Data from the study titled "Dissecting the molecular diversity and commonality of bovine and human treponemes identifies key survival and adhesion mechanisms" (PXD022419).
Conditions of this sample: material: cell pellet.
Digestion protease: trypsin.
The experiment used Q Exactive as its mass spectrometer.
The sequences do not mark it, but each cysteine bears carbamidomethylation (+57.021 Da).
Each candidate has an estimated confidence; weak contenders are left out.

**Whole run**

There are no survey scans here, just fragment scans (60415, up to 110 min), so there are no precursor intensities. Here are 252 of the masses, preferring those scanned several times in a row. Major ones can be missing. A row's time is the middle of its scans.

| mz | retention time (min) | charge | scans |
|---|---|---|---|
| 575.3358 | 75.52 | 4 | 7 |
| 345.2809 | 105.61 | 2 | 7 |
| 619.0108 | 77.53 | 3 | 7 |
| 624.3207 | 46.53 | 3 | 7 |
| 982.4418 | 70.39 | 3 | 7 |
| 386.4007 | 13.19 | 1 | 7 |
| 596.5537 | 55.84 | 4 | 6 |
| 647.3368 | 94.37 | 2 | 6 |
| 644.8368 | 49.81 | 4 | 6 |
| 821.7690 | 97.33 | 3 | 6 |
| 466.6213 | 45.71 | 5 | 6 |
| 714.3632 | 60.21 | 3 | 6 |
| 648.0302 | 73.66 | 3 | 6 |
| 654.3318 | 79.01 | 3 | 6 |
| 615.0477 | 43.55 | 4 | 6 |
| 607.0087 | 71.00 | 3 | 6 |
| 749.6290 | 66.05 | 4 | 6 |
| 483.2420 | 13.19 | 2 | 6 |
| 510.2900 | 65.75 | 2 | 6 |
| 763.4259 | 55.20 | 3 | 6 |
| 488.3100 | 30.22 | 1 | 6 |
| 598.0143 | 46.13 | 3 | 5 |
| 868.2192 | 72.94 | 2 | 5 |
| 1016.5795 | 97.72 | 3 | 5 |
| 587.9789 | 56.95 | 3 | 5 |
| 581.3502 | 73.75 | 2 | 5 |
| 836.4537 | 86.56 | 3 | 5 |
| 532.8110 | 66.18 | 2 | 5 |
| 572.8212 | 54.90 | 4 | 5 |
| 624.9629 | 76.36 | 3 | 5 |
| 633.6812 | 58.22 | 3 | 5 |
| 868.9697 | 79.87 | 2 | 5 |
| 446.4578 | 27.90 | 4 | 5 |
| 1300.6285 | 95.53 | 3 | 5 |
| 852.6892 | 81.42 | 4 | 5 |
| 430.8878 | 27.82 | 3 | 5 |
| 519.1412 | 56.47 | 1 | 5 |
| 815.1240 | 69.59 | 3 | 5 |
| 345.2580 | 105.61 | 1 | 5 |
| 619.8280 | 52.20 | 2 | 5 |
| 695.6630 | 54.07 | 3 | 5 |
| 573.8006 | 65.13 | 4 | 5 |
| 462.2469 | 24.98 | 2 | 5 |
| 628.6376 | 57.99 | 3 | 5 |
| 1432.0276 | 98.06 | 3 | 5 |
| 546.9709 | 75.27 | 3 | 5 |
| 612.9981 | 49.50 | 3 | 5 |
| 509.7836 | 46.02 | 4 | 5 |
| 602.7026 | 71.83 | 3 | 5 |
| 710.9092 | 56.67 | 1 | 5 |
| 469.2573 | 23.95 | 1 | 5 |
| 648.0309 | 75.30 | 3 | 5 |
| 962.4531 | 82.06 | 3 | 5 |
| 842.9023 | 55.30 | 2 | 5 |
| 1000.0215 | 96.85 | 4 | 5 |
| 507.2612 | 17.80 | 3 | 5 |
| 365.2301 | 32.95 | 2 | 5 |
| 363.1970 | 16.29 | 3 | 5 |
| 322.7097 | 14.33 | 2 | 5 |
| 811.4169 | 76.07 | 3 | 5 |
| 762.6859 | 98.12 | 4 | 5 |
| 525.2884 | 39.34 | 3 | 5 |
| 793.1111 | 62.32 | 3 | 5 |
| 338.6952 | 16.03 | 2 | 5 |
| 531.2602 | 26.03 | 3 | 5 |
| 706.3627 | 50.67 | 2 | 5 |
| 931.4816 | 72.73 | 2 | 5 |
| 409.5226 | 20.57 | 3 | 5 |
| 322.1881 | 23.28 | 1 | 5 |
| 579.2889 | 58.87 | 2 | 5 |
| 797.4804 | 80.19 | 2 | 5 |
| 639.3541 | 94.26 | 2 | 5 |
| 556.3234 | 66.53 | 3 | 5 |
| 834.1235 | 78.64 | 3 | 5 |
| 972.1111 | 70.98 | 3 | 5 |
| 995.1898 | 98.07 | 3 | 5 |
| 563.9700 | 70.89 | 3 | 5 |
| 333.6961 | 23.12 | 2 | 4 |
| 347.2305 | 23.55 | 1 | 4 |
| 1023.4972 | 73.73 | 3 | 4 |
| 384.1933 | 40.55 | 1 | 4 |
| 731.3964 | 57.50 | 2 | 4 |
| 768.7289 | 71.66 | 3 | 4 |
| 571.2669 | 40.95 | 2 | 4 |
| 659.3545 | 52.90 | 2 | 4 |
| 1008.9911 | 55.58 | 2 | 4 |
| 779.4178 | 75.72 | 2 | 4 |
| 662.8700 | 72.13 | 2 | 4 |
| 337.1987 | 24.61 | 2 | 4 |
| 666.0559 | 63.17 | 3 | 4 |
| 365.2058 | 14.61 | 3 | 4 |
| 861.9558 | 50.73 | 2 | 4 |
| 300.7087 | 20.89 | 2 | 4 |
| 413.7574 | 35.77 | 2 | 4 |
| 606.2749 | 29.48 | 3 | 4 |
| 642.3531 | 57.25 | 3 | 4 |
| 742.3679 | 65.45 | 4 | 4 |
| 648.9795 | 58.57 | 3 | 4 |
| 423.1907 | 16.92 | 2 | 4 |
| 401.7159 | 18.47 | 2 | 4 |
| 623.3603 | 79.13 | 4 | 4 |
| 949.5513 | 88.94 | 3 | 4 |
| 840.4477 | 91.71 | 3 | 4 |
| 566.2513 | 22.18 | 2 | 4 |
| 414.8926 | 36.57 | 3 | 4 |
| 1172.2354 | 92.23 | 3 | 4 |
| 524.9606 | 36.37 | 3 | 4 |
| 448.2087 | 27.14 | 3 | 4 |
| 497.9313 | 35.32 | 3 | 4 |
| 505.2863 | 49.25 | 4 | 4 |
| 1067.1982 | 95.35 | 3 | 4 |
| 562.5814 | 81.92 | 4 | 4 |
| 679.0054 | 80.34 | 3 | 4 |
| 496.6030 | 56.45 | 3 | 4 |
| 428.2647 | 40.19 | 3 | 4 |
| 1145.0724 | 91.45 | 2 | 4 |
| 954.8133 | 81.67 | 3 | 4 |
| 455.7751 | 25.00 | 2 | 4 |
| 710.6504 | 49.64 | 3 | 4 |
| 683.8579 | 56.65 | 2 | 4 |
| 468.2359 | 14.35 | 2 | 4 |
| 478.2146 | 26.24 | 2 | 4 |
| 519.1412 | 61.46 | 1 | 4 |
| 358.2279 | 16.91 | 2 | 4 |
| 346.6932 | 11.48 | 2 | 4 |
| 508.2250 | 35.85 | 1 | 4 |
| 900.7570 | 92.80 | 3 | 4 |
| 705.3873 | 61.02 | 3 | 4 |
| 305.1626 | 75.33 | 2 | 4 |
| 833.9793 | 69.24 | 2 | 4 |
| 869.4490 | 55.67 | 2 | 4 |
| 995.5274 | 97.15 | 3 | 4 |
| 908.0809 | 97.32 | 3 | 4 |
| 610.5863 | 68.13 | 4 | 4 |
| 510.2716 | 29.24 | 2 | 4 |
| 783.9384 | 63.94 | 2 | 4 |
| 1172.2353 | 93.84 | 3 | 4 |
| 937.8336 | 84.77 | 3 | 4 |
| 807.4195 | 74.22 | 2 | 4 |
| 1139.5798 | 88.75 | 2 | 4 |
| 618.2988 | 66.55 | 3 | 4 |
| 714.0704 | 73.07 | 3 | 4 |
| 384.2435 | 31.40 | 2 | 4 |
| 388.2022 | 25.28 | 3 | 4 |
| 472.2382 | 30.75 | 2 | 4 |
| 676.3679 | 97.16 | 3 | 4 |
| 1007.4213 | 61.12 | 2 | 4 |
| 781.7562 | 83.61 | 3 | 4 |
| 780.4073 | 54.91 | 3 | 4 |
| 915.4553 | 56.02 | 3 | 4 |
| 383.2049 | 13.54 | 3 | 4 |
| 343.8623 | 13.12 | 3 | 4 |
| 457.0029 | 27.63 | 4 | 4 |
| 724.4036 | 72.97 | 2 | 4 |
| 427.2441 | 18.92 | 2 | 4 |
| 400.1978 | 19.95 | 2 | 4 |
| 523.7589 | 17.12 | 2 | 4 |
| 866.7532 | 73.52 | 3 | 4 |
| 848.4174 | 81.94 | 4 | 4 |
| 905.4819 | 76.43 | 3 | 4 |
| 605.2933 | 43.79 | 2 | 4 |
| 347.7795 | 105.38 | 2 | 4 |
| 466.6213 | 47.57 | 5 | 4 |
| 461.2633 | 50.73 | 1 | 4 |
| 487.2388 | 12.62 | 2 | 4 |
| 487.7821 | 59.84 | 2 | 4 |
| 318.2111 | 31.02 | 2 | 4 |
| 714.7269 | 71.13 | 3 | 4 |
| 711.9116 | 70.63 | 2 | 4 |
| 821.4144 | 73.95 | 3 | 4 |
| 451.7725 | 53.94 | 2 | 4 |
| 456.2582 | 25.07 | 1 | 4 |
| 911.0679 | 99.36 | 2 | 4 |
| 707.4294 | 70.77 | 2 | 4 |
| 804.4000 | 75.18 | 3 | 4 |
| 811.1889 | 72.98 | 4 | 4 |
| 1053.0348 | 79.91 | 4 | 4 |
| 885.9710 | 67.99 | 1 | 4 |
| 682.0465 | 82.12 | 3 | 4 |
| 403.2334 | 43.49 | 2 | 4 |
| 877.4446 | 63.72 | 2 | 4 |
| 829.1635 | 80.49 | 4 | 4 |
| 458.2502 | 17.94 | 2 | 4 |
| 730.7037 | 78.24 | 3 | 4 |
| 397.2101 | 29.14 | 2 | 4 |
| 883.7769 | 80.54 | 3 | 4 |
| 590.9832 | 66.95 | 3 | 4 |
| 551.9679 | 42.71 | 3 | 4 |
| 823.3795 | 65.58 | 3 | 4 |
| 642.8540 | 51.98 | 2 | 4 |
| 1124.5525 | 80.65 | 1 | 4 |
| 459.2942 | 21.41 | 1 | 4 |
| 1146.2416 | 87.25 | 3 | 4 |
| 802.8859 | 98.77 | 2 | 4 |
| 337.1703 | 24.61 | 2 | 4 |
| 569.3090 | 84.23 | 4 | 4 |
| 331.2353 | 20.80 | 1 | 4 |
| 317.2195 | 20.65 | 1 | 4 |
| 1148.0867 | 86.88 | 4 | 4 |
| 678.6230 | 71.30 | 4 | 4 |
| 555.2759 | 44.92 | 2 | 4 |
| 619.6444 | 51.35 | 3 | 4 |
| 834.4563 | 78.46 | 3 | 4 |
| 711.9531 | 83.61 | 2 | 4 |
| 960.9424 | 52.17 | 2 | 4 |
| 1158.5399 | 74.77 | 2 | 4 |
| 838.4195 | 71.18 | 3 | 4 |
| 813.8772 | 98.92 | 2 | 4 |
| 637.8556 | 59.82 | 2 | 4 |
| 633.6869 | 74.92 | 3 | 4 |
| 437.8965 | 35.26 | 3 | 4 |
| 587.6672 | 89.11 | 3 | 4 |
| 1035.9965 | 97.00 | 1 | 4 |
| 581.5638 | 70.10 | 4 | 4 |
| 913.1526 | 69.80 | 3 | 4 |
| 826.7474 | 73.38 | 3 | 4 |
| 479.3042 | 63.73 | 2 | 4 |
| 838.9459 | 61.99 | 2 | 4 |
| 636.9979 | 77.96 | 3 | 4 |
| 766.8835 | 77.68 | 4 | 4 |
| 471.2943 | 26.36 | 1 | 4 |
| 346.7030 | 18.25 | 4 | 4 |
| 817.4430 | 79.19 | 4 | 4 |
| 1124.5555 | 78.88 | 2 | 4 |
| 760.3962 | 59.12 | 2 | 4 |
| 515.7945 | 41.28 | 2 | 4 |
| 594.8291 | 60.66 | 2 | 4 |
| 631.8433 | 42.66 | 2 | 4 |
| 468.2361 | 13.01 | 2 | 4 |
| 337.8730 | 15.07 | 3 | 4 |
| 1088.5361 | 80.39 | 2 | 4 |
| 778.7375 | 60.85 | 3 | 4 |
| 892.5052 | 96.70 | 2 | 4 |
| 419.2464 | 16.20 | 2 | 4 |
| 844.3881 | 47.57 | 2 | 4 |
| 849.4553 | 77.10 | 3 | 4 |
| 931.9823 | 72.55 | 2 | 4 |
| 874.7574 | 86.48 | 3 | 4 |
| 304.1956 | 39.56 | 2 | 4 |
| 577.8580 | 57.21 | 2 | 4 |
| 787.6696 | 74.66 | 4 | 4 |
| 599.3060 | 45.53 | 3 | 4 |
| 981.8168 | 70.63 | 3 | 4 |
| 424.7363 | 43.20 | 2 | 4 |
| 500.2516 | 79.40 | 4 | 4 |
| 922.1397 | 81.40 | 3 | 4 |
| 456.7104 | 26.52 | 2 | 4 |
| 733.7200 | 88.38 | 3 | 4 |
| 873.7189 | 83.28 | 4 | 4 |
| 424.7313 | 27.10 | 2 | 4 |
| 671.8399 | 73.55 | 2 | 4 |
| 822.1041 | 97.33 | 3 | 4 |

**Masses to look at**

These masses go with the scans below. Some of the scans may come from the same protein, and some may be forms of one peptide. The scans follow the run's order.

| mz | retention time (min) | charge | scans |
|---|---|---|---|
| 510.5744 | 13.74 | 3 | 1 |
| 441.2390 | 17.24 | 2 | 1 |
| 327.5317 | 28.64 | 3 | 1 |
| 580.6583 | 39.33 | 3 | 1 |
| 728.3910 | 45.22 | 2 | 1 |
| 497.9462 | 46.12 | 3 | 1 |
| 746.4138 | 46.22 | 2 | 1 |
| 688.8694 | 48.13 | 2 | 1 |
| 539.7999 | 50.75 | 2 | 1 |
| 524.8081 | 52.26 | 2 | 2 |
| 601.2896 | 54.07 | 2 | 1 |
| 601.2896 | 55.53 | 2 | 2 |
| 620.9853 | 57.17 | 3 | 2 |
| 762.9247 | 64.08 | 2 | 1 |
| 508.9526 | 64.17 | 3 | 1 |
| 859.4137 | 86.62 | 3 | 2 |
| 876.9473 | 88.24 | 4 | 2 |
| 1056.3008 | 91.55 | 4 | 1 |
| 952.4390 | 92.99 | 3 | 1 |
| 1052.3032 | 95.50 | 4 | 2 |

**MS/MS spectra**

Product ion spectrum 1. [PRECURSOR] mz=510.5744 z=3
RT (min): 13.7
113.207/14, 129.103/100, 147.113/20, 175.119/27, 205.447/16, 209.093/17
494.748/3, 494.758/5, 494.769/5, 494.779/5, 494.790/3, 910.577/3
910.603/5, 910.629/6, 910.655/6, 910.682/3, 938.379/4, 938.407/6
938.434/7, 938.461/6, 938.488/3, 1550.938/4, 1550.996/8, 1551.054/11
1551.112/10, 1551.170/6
Leading candidate: not identified

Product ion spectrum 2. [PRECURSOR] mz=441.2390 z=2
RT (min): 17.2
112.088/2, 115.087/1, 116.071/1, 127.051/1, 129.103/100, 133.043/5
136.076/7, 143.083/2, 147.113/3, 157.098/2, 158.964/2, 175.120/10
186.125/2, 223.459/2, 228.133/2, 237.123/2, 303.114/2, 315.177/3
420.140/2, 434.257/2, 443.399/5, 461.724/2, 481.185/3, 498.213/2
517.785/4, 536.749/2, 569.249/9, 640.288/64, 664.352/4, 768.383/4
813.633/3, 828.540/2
Leading candidate: LKAACYR
Certainty: highly likely, 95%
Assigned peaks:
| m/z | ion |
|---|---|
| 112.088 | immonium R-NH3 |
| 133.043 | immonium C(cam) |
| 136.076 | immonium Y |
| 175.120 | y1 |
| 303.114 | int(AAC) |
| 481.185 | y3-NH3 |
| 498.213 | y3 |
| 569.249 | y4 |
| 640.288 | y5 |
| 768.383 | y6 |

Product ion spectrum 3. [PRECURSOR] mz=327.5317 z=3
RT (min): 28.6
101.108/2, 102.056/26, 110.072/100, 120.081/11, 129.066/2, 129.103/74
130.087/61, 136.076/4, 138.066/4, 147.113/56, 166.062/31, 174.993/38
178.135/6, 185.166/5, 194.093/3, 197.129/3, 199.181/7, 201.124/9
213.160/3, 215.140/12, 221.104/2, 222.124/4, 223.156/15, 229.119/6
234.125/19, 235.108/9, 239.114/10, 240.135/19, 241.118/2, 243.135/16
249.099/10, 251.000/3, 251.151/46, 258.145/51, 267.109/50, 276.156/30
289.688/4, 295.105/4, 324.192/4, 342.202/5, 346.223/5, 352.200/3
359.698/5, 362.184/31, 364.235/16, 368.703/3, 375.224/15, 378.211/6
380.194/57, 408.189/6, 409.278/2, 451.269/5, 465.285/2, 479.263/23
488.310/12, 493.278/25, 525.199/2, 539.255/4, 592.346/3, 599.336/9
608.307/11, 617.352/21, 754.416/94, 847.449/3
Leading candidate: LIHELVEK
Certainty: almost certain, 99%
Assigned peaks:
| m/z | ion |
|---|---|
| 101.108 | immonium K |
| 102.056 | immonium E |
| 110.072 | immonium H |
| 129.103 | y1-H2O |
| 130.087 | y1-NH3 |
| 147.113 | y1 |
| 185.166 | int(LV-CO) |
| 199.181 | a2 |
| 201.124 | int(VE-CO) |
| 213.160 | int(LV) |
| 215.140 | int(EL-CO) |
| 223.156 | int(IH-CO) |
| 229.119 | int(VE) |
| 239.114 | int(HE-CO) |
| 243.135 | int(EL) |
| 249.099 | int(HE-H2O) |
| 251.151 | int(IH) |
| 258.145 | y2-H2O |
| 267.109 | int(HE) |
| 276.156 | y2 |
| 324.192 | int(ELV-H2O) |
| 342.202 | int(ELV) |
| 346.223 | b3-H2O |
| 362.184 | int(IHE-H2O) |
| 364.235 | b3 |
| 368.703 | y6-H2O++ |
| 375.224 | y3 |
| 380.194 | int(IHE) |
| 465.285 | a4 |
| 479.263 | int(HELV) |
| 488.310 | y4 |
| 493.278 | b4 |
| 599.336 | y5-H2O |
| 617.352 | y5 |
| 754.416 | y6 |

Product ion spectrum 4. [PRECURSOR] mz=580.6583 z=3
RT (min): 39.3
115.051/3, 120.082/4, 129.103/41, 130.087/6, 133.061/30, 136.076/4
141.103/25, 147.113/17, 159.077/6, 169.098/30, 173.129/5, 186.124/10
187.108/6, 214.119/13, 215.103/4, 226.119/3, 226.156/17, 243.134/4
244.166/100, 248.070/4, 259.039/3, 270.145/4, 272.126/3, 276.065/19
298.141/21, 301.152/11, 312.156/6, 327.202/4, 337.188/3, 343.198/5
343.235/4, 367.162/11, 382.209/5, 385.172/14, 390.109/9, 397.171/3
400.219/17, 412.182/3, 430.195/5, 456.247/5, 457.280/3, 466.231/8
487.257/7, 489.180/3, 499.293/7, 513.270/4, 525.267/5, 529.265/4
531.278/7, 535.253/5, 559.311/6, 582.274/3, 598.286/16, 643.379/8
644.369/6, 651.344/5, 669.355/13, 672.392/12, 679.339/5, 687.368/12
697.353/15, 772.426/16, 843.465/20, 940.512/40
Leading candidate: GVKDVSTIPAESVNVPK
Certainty: almost certain, 99%
Assigned peaks:
| m/z | ion |
|---|---|
| 129.103 | a2 |
| 130.087 | y1-NH3 |
| 141.103 | int(PA-CO) |
| 147.113 | y1 |
| 169.098 | int(PA) |
| 186.124 | int(VN-CO) |
| 187.108 | int(VS) |
| 214.119 | int(VN) |
| 215.103 | int(DV) |
| 226.156 | y2-H2O |
| 244.166 | y2 |
| 298.141 | int(PAE) |
| 301.152 | int(SVN) |
| 343.198 | int(VKD) |
| 343.235 | y3 |
| 382.209 | b4-H2O |
| 385.172 | int(PAES) |
| 400.219 | b4 |
| 430.195 | int(ESVN) |
| 457.280 | y4 |
| 499.293 | b5 |
| 598.286 | int(PAESVN) |
| 643.379 | y6 |
| 669.355 | b7-H2O |
| 687.368 | b7 |
| 772.426 | y7 |
| 843.465 | y8 |
| 940.512 | y9 |
Apparently also in the isolation window: DCNVIESVPK (2+, m/z 580.79): b2 276.065, b3 390.109, b4 489.180, y5 559.311, y6 672.392

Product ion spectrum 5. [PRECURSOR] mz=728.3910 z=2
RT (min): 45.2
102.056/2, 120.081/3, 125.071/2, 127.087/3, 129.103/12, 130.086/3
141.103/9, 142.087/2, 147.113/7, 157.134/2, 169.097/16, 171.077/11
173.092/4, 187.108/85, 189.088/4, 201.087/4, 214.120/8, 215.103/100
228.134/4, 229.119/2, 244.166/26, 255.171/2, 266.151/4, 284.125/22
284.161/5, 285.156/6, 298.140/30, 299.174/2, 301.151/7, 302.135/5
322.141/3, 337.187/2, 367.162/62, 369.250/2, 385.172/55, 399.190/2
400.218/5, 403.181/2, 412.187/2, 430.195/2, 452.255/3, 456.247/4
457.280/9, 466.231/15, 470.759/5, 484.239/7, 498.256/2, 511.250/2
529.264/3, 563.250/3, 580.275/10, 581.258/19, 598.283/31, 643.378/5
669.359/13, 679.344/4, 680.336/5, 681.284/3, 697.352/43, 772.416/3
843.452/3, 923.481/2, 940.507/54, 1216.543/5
Relative to scan 4, the neutral mass is about 284.19 Da lighter. The peaks in common include that scan's y1, y2, y4, y6, y7, y8 and y9. Shifted by that mass: scan 4's b5 to 215.103 (b2 here), b7 to 403.181 (b4 here).
Leading candidate: DVSTIPAESVNVPK
Certainty: almost certain, 99%
Assigned peaks:
| m/z | ion |
|---|---|
| 102.056 | immonium E |
| 129.103 | y1-H2O |
| 130.086 | y1-NH3 |
| 141.103 | int(PA-CO) |
| 147.113 | y1 |
| 169.097 | int(PA) |
| 171.077 | int(ST-H2O) |
| 173.092 | int(AE-CO) |
| 187.108 | a2 |
| 189.088 | int(ST) |
| 201.087 | int(AE) |
| 214.120 | int(VN) |
| 215.103 | b2 |
| 244.166 | y2 |
| 284.125 | b3-H2O |
| 298.140 | int(PAE) |
| 301.151 | int(SVN) |
| 302.135 | b3 |
| 385.172 | b4-H2O |
| 400.218 | int(SVNV) |
| 403.181 | b4 |
| 430.195 | int(ESVN) |
| 457.280 | y4 |
| 470.759 | y9++ |
| 484.239 | int(PAESV) |
| 498.256 | b5-H2O |
| 598.283 | int(PAESVN) |
| 643.378 | y6 |
| 772.416 | y7 |
| 843.452 | y8 |
| 923.481 | y9-NH3 |
| 940.507 | y9 |

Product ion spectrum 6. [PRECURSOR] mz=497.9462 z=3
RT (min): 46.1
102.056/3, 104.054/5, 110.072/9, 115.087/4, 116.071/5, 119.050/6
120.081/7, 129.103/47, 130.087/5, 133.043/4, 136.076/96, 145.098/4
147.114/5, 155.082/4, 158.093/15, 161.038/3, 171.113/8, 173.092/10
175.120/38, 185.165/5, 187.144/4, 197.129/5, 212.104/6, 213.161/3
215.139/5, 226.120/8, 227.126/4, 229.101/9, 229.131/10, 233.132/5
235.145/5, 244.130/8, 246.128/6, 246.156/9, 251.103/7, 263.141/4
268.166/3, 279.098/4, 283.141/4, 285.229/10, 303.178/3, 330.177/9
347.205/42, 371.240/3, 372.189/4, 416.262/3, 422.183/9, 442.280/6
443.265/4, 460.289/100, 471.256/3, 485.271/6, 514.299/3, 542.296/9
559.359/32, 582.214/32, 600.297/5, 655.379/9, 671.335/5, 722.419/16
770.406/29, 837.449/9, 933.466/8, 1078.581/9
Leading candidate: VADKGAIDYVLTAR
Certainty: almost certain, 99%
Assigned peaks:
| m/z | ion |
|---|---|
| 136.076 | immonium Y |
| 145.098 | int(TA-CO) |
| 155.082 | int(TA-H2O) |
| 158.093 | y1-NH3 |
| 171.113 | b2 |
| 173.092 | int(TA) |
| 175.120 | y1 |
| 185.165 | int(VL-CO) |
| 187.144 | int(LT-CO) |
| 197.129 | int(LT-H2O) |
| 213.161 | int(VL) |
| 215.139 | int(LT) |
| 227.126 | b5-H2O++ |
| 229.131 | y2-NH3 |
| 244.130 | int(DK) |
| 246.156 | y2 |
| 251.103 | int(DY-CO) |
| 263.141 | b6-NH3++ |
| 279.098 | int(DY) |
| 330.177 | y3-NH3 |
| 347.205 | y3 |
| 372.189 | int(ADKG) |
| 442.280 | y4-H2O |
| 443.265 | y4-NH3 |
| 460.289 | y4 |
| 471.256 | b5 |
| 514.299 | a6 |
| 542.296 | b6 |
| 559.359 | y5 |
| 655.379 | b7 |
| 722.419 | y6 |
| 770.406 | b8 |
| 837.449 | y7 |
| 933.466 | b9 |
| 1078.581 | y10 |

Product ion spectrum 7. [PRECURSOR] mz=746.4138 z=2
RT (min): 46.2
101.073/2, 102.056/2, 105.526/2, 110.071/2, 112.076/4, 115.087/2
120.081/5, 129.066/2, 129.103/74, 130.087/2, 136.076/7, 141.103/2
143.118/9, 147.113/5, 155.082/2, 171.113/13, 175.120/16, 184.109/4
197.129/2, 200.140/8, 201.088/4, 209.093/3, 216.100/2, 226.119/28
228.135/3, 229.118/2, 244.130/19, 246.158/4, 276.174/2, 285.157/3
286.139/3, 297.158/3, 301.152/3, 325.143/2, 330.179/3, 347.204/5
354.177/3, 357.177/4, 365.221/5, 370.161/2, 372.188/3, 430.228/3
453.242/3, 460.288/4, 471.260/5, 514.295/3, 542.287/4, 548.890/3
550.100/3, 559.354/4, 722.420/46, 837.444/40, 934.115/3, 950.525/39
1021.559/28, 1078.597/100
The same neutral mass as scan 6, in a different charge state and at about the same time. The peaks in common include that scan's y1, y2, y3, y4, y5, y6, y7 and y10.
Leading candidate: VADKGAIDYVLTAR
Certainty: almost certain, 99%
Assigned peaks:
| m/z | ion |
|---|---|
| 101.073 | int(GA-CO) |
| 129.066 | int(GA) |
| 136.076 | immonium Y |
| 143.118 | a2 |
| 171.113 | b2 |
| 175.120 | y1 |
| 229.118 | int(ID) |
| 244.130 | int(DK) |
| 246.158 | y2 |
| 286.139 | b3 |
| 301.152 | int(DKG) |
| 330.179 | y3-NH3 |
| 347.204 | y3 |
| 357.177 | int(GAID) |
| 372.188 | int(ADKG) |
| 453.242 | b5-H2O |
| 460.288 | y4 |
| 471.260 | b5 |
| 514.295 | a6 |
| 542.287 | b6 |
| 559.354 | y5 |
| 722.420 | y6 |
| 837.444 | y7 |
| 950.525 | y8 |
| 1021.559 | y9 |
| 1078.597 | y10 |

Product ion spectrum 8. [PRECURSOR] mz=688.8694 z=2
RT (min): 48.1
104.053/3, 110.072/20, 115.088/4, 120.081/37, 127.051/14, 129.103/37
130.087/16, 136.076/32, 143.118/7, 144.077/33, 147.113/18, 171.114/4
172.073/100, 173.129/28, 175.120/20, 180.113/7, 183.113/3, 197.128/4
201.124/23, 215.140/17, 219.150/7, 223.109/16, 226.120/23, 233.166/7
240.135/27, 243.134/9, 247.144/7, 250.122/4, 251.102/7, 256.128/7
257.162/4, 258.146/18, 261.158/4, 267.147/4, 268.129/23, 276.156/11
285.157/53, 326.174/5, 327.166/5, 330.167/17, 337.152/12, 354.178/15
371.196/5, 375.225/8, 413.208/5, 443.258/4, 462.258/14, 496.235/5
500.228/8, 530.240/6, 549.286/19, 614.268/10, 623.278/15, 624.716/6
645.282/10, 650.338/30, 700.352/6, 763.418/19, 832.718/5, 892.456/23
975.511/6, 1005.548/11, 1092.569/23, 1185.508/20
Leading candidate: NGISIELTSSVEK
Certainty: almost certain, 99%
Assigned peaks:
| m/z | ion |
|---|---|
| 129.103 | y1-H2O |
| 130.087 | y1-NH3 |
| 143.118 | int(GI-CO) |
| 144.077 | a2 |
| 147.113 | y1 |
| 171.114 | int(GI) |
| 172.073 | b2 |
| 173.129 | int(IS-CO) |
| 183.113 | int(IS-H2O) |
| 197.128 | int(LT-H2O) |
| 201.124 | int(IS) |
| 215.140 | int(LT) |
| 243.134 | int(IE) |
| 257.162 | a3 |
| 258.146 | y2-H2O |
| 267.147 | b3-H2O |
| 268.129 | b3-NH3 |
| 276.156 | y2 |
| 285.157 | b3 |
| 330.167 | int(SIE) |
| 354.178 | b4-H2O |
| 375.225 | y3 |
| 462.258 | y4 |
| 549.286 | y5 |
| 650.338 | y6 |
| 763.418 | y7 |
| 892.456 | y8 |
| 1005.548 | y9 |

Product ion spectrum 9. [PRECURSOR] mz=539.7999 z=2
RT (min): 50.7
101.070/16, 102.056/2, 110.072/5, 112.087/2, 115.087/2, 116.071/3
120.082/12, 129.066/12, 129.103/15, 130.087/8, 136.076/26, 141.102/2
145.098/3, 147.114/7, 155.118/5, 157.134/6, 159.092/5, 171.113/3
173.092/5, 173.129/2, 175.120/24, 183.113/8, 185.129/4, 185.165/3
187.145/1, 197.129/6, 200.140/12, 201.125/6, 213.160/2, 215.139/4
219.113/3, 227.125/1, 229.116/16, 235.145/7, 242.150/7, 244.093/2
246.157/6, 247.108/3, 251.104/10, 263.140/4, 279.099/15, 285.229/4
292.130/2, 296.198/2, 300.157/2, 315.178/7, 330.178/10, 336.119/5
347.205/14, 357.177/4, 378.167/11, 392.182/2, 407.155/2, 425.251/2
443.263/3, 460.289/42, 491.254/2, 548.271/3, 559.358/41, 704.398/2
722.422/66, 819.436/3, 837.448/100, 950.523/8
Against scan 7, the neutral mass is about 413.23 Da lighter. Recurring here: scan 7's y1, y2, y3, y4, y5, y6 and y7.
Leading candidate: GAIDYVLTAR
Certainty: almost certain, 99%
Assigned peaks:
| m/z | ion |
|---|---|
| 101.070 | a2 |
| 112.087 | immonium R-NH3 |
| 129.066 | b2 |
| 136.076 | immonium Y |
| 145.098 | int(TA-CO) |
| 157.134 | int(AI-CO) |
| 173.092 | int(TA) |
| 175.120 | y1 |
| 185.129 | int(AI) |
| 185.165 | int(VL-CO) |
| 187.145 | int(LT-CO) |
| 197.129 | int(LT-H2O) |
| 213.160 | int(VL) |
| 215.139 | int(LT) |
| 235.145 | int(YV-CO) |
| 242.150 | b3 |
| 246.157 | y2 |
| 251.104 | int(DY-CO) |
| 263.140 | int(YV) |
| 279.099 | int(DY) |
| 300.157 | int(AID) |
| 330.178 | y3-NH3 |
| 347.205 | y3 |
| 357.177 | b4 |
| 378.167 | int(DYV) |
| 392.182 | int(IDY) |
| 443.263 | y4-NH3 |
| 460.289 | y4 |
| 491.254 | int(IDYV) |
| 559.358 | y5 |
| 722.422 | y6 |
| 819.436 | y7-H2O |
| 837.448 | y7 |

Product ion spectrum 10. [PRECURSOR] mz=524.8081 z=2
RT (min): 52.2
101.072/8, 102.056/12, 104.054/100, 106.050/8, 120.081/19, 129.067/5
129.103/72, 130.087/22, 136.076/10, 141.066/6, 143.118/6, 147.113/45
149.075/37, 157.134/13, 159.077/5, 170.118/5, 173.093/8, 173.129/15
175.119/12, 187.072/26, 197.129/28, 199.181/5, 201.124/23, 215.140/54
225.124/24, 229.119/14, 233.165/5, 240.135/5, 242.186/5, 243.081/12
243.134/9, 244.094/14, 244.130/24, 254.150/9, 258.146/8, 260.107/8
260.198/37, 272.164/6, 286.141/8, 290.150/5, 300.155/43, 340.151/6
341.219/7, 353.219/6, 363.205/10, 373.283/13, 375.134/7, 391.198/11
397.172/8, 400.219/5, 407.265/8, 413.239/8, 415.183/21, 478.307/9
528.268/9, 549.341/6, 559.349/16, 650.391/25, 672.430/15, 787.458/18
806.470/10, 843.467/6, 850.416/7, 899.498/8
Leading candidate: ELGVTAAFIK
Certainty: almost certain, 99%
Assigned peaks:
| m/z | ion |
|---|---|
| 102.056 | a1 |
| 120.081 | immonium F |
| 129.103 | y1-H2O |
| 130.087 | y1-NH3 |
| 147.113 | y1 |
| 215.140 | a2 |
| 225.124 | b2-H2O |
| 240.135 | int(GVT-H2O) |
| 242.186 | y2-H2O |
| 243.134 | b2 |
| 244.130 | int(TAA) |
| 258.146 | int(GVT) |
| 260.198 | y2 |
| 272.164 | a3 |
| 290.150 | int(AAF) |
| 300.155 | b3 |
| 391.198 | int(TAAF) |
| 407.265 | y3 |
| 478.307 | y4 |
| 549.341 | y5 |
| 650.391 | y6 |
| 806.470 | y8 |
Apparently also in the isolation window: MQDIGELLK (2+, m/z 523.78): b2 260.107, y3 373.283, b3 375.134, y5 559.349, y6 672.430, y7 787.458

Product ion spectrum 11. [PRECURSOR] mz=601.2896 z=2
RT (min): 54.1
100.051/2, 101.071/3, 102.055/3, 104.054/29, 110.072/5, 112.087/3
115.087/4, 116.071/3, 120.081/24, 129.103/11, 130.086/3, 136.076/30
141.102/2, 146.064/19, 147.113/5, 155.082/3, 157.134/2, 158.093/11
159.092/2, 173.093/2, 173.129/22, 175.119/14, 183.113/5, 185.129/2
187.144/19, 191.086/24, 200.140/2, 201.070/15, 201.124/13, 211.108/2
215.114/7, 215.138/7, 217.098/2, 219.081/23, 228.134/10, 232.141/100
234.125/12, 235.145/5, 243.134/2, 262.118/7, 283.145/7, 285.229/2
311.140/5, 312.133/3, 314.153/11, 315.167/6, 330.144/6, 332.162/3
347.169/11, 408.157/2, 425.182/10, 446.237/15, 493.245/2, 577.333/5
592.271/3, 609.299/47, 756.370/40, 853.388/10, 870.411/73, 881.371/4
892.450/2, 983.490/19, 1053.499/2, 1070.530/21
Leading candidate: MSLAASGFFDR
Certainty: more likely than not, 70%
Competing matches: something unlisted (less likely, 30%)
Assigned peaks:
| m/z | ion |
|---|---|
| 104.054 | immonium M |
| 112.087 | immonium R-NH3 |
| 120.081 | immonium F |
| 158.093 | y1-NH3 |
| 175.119 | y1 |
| 191.086 | a2 |
| 201.070 | b2-H2O |
| 219.081 | b2 |
| 314.153 | b3-H2O |
| 332.162 | b3 |
| 853.388 | y8-NH3 |
| 870.411 | y8 |
| 983.490 | y9 |
| 1053.499 | y10-NH3 |
| 1070.530 | y10 |

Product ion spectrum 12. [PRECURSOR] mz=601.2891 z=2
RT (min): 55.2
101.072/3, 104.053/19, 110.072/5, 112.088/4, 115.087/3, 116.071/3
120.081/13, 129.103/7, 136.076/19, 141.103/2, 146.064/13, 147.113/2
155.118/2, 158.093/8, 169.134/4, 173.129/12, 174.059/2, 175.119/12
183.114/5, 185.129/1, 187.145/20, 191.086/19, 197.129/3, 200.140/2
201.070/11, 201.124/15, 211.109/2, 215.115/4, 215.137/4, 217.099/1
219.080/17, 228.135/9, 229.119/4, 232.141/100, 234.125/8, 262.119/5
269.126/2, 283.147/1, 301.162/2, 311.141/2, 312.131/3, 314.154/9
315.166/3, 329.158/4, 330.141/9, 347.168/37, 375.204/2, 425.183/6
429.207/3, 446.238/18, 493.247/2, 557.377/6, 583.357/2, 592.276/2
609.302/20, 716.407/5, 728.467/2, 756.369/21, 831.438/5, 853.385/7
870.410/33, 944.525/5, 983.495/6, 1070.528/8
Leading candidate: MSLAASGFFDR
Certainty: more likely than not, 75%
Competing matches: something unlisted (less likely, 25%)
Assigned peaks:
| m/z | ion |
|---|---|
| 104.053 | immonium M |
| 112.088 | immonium R-NH3 |
| 120.081 | immonium F |
| 158.093 | y1-NH3 |
| 175.119 | y1 |
| 191.086 | a2 |
| 201.070 | b2-H2O |
| 219.080 | b2 |
| 314.154 | b3-H2O |
| 853.385 | y8-NH3 |
| 870.410 | y8 |
| 983.495 | y9 |
| 1070.528 | y10 |

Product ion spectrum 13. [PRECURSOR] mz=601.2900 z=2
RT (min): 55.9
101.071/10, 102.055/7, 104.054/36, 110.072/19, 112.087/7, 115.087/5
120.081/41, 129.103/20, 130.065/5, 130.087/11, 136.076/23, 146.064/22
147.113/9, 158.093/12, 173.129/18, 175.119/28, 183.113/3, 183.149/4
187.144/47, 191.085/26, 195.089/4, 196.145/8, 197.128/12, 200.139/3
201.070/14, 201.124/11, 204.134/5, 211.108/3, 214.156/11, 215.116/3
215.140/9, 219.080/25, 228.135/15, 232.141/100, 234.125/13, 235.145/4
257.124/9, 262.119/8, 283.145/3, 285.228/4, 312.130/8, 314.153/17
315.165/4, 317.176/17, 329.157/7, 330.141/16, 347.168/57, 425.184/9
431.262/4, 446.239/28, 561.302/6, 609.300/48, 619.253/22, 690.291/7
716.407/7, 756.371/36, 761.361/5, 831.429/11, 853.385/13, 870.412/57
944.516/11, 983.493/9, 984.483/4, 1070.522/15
Leading candidate: MSLAASGFFDR
Certainty: more likely than not, 65%
Competing matches: something unlisted (less likely, 35%)
Assigned peaks:
| m/z | ion |
|---|---|
| 104.054 | immonium M |
| 112.087 | immonium R-NH3 |
| 120.081 | immonium F |
| 158.093 | y1-NH3 |
| 175.119 | y1 |
| 191.085 | a2 |
| 201.070 | b2-H2O |
| 219.080 | b2 |
| 314.153 | b3-H2O |
| 853.385 | y8-NH3 |
| 870.412 | y8 |
| 983.493 | y9 |
| 1070.522 | y10 |

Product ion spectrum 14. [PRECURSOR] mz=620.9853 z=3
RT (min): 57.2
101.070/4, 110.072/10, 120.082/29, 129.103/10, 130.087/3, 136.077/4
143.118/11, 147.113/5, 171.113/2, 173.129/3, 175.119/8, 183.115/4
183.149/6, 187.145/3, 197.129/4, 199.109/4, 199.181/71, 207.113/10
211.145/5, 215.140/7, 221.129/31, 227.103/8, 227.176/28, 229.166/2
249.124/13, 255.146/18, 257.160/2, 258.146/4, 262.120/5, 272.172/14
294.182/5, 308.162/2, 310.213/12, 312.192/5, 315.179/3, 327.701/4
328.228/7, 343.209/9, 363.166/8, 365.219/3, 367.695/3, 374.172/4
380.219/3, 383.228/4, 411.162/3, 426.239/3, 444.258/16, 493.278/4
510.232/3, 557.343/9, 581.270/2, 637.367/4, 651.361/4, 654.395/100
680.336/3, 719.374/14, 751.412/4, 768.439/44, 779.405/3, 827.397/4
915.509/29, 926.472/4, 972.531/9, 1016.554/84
Leading candidate: GLSGEHVFLMAPEFAQK
Certainty: highly likely, 90%
Assigned peaks:
| m/z | ion |
|---|---|
| 101.070 | immonium Q |
| 110.072 | immonium H |
| 120.082 | immonium F |
| 129.103 | y1-H2O |
| 130.087 | y1-NH3 |
| 143.118 | a2 |
| 147.113 | y1 |
| 171.113 | b2 |
| 257.160 | y2-H2O |
| 258.146 | b3 |
| 493.278 | y4 |
| 581.270 | b6 |
| 680.336 | b7 |
| 719.374 | y6 |
Apparently also in the isolation window: LITFNPLTAPR (2+, m/z 621.87): y1 175.119, b2 227.176, y2 272.172, y3 343.209, y4 444.258, y5 557.343, y6 654.395, y7 768.439, y8 915.509, y9 1016.554

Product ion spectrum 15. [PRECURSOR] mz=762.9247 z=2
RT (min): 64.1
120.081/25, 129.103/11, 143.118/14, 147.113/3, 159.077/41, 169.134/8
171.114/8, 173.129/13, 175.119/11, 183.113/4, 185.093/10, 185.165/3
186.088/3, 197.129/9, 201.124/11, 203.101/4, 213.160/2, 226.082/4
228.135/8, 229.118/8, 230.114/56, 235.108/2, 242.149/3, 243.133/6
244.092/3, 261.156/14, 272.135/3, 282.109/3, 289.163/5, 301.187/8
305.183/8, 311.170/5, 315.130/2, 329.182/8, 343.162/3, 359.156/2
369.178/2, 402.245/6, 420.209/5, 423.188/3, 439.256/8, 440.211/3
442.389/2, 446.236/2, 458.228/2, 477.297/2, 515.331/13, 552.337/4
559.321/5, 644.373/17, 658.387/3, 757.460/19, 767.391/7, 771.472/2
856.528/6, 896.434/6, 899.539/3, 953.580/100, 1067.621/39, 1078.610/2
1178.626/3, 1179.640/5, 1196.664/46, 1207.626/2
Leading candidate: SAAVENPVIEILNR
Certainty: almost certain, 99%
Assigned peaks:
| m/z | ion |
|---|---|
| 143.118 | int(AV-CO) |
| 159.077 | b2 |
| 169.134 | int(PV-CO) |
| 171.114 | int(AV) |
| 175.119 | y1 |
| 185.165 | int(VI-CO) |
| 197.129 | int(PV) |
| 201.124 | int(VE-CO) |
| 213.160 | int(VI) |
| 226.082 | int(EN-H2O) |
| 229.118 | int(VE) |
| 230.114 | b3 |
| 242.149 | int(AAV) |
| 243.133 | int(IE) |
| 244.092 | int(EN) |
| 272.135 | y2-NH3 |
| 289.163 | y2 |
| 301.187 | a4 |
| 311.170 | b4-H2O |
| 329.182 | b4 |
| 343.162 | int(VEN) |
| 402.245 | y3 |
| 439.256 | int(PVIE) |
| 440.211 | b5-H2O |
| 458.228 | b5 |
| 477.297 | y8++ |
| 515.331 | y4 |
| 552.337 | int(PVIEI) |
| 644.373 | y5 |
| 757.460 | y6 |
| 856.528 | y7 |
| 953.580 | y8 |
| 1067.621 | y9 |
| 1179.640 | y10-NH3 |
| 1196.664 | y10 |
Apparently also in the isolation window: LNASDKETGLDFVEFSLDGTK (3+, m/z 762.71): y1 147.113, b2 228.135, y3 305.183, y4 420.209, y7 767.391, y8 896.434

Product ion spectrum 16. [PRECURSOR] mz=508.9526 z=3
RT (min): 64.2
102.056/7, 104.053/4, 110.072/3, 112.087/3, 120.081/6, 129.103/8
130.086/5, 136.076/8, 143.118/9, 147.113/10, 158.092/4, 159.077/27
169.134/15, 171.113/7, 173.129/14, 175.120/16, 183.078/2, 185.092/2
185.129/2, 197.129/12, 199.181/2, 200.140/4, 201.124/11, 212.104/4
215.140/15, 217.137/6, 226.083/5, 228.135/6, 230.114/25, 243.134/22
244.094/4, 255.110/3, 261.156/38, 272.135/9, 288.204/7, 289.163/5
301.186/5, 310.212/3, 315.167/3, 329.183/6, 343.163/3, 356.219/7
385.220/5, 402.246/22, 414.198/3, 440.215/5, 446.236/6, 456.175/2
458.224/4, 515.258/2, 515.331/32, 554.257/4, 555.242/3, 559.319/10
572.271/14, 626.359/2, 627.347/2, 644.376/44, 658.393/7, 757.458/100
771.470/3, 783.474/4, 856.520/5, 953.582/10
Same neutral mass as scan 15, at another charge and at about the same time. The peaks in common include that scan's y1, y2, y3, y4, y5, y6, y7 and y8.
Leading candidate: SAAVENPVIEILNR
Certainty: almost certain, 99%
Assigned peaks:
| m/z | ion |
|---|---|
| 102.056 | immonium E |
| 112.087 | immonium R-NH3 |
| 143.118 | int(AV-CO) |
| 158.092 | y1-NH3 |
| 159.077 | b2 |
| 169.134 | int(PV-CO) |
| 171.113 | int(AV) |
| 175.120 | y1 |
| 197.129 | int(PV) |
| 200.140 | int(LN-CO) |
| 212.104 | b3-H2O |
| 215.140 | int(IE-CO) |
| 226.083 | int(EN-H2O) |
| 228.135 | int(LN) |
| 230.114 | b3 |
| 243.134 | int(IE) |
| 244.094 | int(EN) |
| 272.135 | y2-NH3 |
| 289.163 | y2 |
| 301.186 | a4 |
| 310.212 | int(PVI) |
| 329.183 | b4 |
| 343.163 | int(VEN) |
| 356.219 | int(IEI) |
| 385.220 | y3-NH3 |
| 402.246 | y3 |
| 414.198 | int(AVEN) |
| 440.215 | b5-H2O |
| 458.224 | b5 |
| 515.331 | y4 |
| 554.257 | b6-H2O |
| 555.242 | b6-NH3 |
| 572.271 | b6 |
| 626.359 | y5-H2O |
| 627.347 | y5-NH3 |
| 644.376 | y5 |
| 757.458 | y6 |
| 856.520 | y7 |
| 953.582 | y8 |
Apparently also in the isolation window: SLEANIQLVLNNAK (3+, m/z 509.62): y1 147.113, b2 201.124, y4 446.236, y5 559.319, y6 658.393, y7 771.470

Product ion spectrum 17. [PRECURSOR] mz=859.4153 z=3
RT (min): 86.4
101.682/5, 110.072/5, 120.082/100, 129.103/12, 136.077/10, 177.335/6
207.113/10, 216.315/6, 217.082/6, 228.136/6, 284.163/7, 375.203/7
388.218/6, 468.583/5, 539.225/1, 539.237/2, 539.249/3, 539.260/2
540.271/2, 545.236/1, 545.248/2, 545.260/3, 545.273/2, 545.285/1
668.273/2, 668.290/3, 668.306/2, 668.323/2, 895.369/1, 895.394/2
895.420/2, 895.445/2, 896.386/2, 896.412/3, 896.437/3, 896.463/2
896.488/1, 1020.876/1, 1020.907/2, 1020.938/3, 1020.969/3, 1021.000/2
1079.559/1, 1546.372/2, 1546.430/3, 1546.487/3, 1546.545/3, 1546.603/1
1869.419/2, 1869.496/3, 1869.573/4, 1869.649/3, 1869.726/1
Leading candidate: STLENFLSENVASFAANLESM[+15.9949]TGK
Certainty: about even, 60%
Competing matches: something unlisted (about even, 40%)
Assigned peaks:
| m/z | ion |
|---|---|
| 120.082 | immonium F |
| 129.103 | y1-H2O |
| 217.082 | int(SE) |
| 228.136 | int(NL) |
| 284.163 | b3-H2O |
| 375.203 | int(NFL) |
| 388.218 | y4-CH4SO |
| 539.249 | y5 |
| 545.260 | b5 |
| 668.290 | y6 |
| 895.420 | y8 |

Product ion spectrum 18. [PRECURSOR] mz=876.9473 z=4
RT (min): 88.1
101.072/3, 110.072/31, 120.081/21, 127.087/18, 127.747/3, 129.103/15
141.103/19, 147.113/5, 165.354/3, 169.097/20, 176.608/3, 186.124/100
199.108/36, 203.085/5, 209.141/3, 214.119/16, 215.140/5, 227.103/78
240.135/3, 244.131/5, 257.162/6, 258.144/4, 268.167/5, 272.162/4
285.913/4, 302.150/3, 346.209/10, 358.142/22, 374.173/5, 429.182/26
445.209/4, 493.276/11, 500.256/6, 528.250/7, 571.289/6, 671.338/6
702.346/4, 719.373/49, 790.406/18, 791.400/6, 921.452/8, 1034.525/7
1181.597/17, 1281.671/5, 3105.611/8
Against scan 14, the neutral mass is about 1643.83 Da heavier. The peaks in common include scan 14's y1, y4 and y6.
Leading candidate: NVPEMAVATLIDFDKGLSGEHVFLMAPEFAQK
Certainty: highly likely, 90%
Assigned peaks:
| m/z | ion |
|---|---|
| 101.072 | immonium Q |
| 110.072 | immonium H |
| 120.081 | immonium F |
| 129.103 | y1-H2O |
| 141.103 | int(AP-CO) |
| 147.113 | y1 |
| 169.097 | int(AP) |
| 186.124 | a2 |
| 199.108 | int(PE-CO) |
| 203.085 | int(MA) |
| 214.119 | b2 |
| 215.140 | int(TL) |
| 227.103 | int(PE) |
| 244.131 | int(DK) |
| 257.162 | y2-H2O |
| 258.144 | y2-NH3 |
| 272.162 | int(VAT) |
| 346.209 | y3 |
| 358.142 | int(PEM) |
| 374.173 | int(PEF) |
| 429.182 | int(PEMA) |
| 445.209 | int(APEF) |
| 493.276 | y4 |
| 528.250 | int(PEMAV) |
| 702.346 | y6-NH3 |
| 719.373 | y6 |
| 790.406 | y7 |
| 921.452 | y8 |
| 1181.597 | y10 |

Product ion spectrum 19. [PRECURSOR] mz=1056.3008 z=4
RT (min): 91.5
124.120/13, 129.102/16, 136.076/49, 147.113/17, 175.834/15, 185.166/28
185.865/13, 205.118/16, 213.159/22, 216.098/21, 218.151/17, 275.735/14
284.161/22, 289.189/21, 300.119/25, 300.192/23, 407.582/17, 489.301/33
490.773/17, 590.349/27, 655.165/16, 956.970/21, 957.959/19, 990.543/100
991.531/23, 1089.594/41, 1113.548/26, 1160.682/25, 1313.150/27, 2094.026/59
Leading candidate: LVSLVTHEENTKIDDM[+15.9949]ALSIVSETISQYVGTELTSLAAK
Certainty: highly likely, 90%
Assigned peaks:
| m/z | ion |
|---|---|
| 129.102 | y1-H2O |
| 136.076 | immonium Y |
| 147.113 | y1 |
| 185.166 | a2 |
| 213.159 | b2 |
| 216.098 | int(NT) |
| 218.151 | y2 |
| 289.189 | y3 |
| 300.192 | b3 |
| 489.301 | y5 |
| 590.349 | y6 |
| 956.970 | b17++ |
| 990.543 | y10 |
| 1089.594 | y11 |
| 1113.548 | b20++ |
| 1313.150 | b24-NH3++ |

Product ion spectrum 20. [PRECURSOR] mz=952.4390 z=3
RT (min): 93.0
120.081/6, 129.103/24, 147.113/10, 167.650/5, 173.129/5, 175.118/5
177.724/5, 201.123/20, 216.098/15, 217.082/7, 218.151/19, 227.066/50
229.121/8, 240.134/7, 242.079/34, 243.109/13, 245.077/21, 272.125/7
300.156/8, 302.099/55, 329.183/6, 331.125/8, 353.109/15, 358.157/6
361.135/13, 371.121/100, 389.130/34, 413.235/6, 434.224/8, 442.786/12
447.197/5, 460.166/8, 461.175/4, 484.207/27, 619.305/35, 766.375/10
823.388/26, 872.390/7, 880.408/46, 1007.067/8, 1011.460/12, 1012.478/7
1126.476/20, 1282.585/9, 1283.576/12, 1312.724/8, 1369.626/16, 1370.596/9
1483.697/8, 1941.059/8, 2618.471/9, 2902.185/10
Leading candidate: [+42.0106]-SDGSISQDEIDALLSGVDMGGFGGASEAK
Certainty: almost certain, 99%
Assigned peaks:
| m/z | ion |
|---|---|
| 120.081 | immonium F |
| 129.103 | y1-H2O |
| 147.113 | y1 |
| 201.123 | y2-NH3 |
| 216.098 | int(SQ) |
| 217.082 | a2 |
| 218.151 | y2 |
| 227.066 | b2-H2O |
| 229.121 | int(ID) |
| 245.077 | b2 |
| 272.125 | int(GVD) |
| 300.156 | int(IDA) |
| 302.099 | b3 |
| 329.183 | y3-H2O |
| 331.125 | int(SQD) |
| 361.135 | a4 |
| 371.121 | b4-H2O |
| 389.130 | b4 |
| 434.224 | y4 |
| 460.166 | int(SQDE) |
| 484.207 | b5-H2O |
| 619.305 | y7 |
| 766.375 | y8 |
| 823.388 | y9 |
| 880.408 | y10 |
| 1011.460 | y11 |
| 1012.478 | y21++ |
| 1126.476 | y12 |
| 1282.585 | y14 |
| 1369.626 | y15 |

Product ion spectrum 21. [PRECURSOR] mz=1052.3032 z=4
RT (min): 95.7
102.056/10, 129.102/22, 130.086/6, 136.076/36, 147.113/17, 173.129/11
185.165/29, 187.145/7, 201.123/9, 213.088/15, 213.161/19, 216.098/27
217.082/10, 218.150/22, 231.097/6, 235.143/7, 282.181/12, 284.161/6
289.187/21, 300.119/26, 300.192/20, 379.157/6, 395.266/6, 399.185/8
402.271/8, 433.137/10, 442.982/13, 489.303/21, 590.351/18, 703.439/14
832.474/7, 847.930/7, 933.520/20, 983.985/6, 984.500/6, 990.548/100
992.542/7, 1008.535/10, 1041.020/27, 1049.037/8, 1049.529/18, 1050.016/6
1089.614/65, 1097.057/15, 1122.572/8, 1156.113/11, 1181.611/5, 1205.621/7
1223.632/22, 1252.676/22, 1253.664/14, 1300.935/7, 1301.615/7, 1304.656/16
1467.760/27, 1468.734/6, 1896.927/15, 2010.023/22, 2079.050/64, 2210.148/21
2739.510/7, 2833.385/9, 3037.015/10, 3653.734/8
Relative to scan 19, this peptide measures about 15.99 Da lighter. Recurring here: that scan's b3, y1, y2, y3, y5, y6, y10 and y11.
Leading candidate: LVSLVTHEENTKIDDMALSIVSETISQYVGTELTSLAAK
Certainty: almost certain, 99%
Assigned peaks:
| m/z | ion |
|---|---|
| 102.056 | immonium E |
| 129.102 | y1-H2O |
| 130.086 | y1-NH3 |
| 136.076 | immonium Y |
| 147.113 | y1 |
| 185.165 | a2 |
| 201.123 | y2-NH3 |
| 213.088 | int(ET-H2O) |
| 213.161 | b2 |
| 216.098 | int(NT) |
| 217.082 | int(SE) |
| 218.150 | y2 |
| 231.097 | int(ET) |
| 282.181 | b3-H2O |
| 289.187 | y3 |
| 300.192 | b3 |
| 395.266 | b4-H2O |
| 402.271 | y4 |
| 433.137 | int(DDMA) |
| 489.303 | y5 |
| 590.351 | y6 |
| 703.439 | y7 |
| 832.474 | y8 |
| 847.930 | b15++ |
| 933.520 | y9 |
| 990.548 | y10 |
| 1008.535 | b9 |
| 1049.037 | b19++ |
| 1089.614 | y11 |
| 1097.057 | b20-NH3++ |
| 1122.572 | b10 |
| 1205.621 | b11-H2O |
| 1223.632 | b11 |
| 1252.676 | y12 |
| 1304.656 | b24-H2O++ |
| 1467.760 | y14 |
| 1468.734 | b27-H2O++ |
| 1896.927 | b17 |
| 2010.023 | b18 |
| 2079.050 | b19-H2O |
| 2210.148 | b20 |

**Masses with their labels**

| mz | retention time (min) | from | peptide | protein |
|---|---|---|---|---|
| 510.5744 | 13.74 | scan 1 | unassigned | - |
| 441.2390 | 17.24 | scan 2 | LKAACYR | citD |
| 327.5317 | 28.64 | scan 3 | LIHELVEK | fliN |
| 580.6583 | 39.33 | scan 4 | GVKDVSTIPAESVNVPK | fliN |
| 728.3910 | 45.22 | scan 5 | DVSTIPAESVNVPK | fliN |
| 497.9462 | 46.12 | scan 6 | VADKGAIDYVLTAR | citD |
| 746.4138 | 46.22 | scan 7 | VADKGAIDYVLTAR | citD |
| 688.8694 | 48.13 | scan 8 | NGISIELTSSVEK | citD |
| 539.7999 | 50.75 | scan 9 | GAIDYVLTAR | citD |
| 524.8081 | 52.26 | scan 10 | ELGVTAAFIK | citD |
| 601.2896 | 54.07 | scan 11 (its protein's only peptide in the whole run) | MSLAASGFFDR (uncertain) | Uncharacterized protein (A0AAE6IVW8), if the peptide is right (rests on one peptide) |
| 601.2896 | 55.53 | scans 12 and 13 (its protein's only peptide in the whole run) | MSLAASGFFDR (uncertain) | Uncharacterized protein (A0AAE6IVW8), if the peptide is right (rests on one peptide) |
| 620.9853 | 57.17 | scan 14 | GLSGEHVFLMAPEFAQK | fliN |
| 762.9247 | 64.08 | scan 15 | SAAVENPVIEILNR | fliN |
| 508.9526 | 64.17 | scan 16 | SAAVENPVIEILNR | fliN |
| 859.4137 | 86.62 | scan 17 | STLENFLSENVASFAANLESM[+15.9949]TGK (uncertain) | fliN, if the peptide is right |
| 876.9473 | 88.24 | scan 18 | NVPEMAVATLIDFDKGLSGEHVFLMAPEFAQK | fliN |
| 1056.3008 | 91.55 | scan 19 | LVSLVTHEENTKIDDM[+15.9949]ALSIVSETISQYVGTELTSLAAK | fliN |
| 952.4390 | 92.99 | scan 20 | [+42.0106]-SDGSISQDEIDALLSGVDMGGFGGASEAK | fliN |
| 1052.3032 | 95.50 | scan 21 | LVSLVTHEENTKIDDMALSIVSETISQYVGTELTSLAAK | fliN |

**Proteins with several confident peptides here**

- Scans 2, 6, 7, 8, 9 and 10: 5 peptides of Citrate lyase acyl carrier protein (citD, A0A0B7GXZ5, Treponema phagedenis). These scans cover residues 26-38 and 54-84 of its 95 residues.
- Scans 3, 4, 5, 14, 15, 16, 18, 19, 20 and 21: 8 peptides of Flagellar motor switch protein FliN (fliN, A0A0B7H0B5, Treponema phagedenis). These scans cover residues 2-30, 64-77, 83-170 and 204-211 of its 377 residues. Scan 17 may belong here too.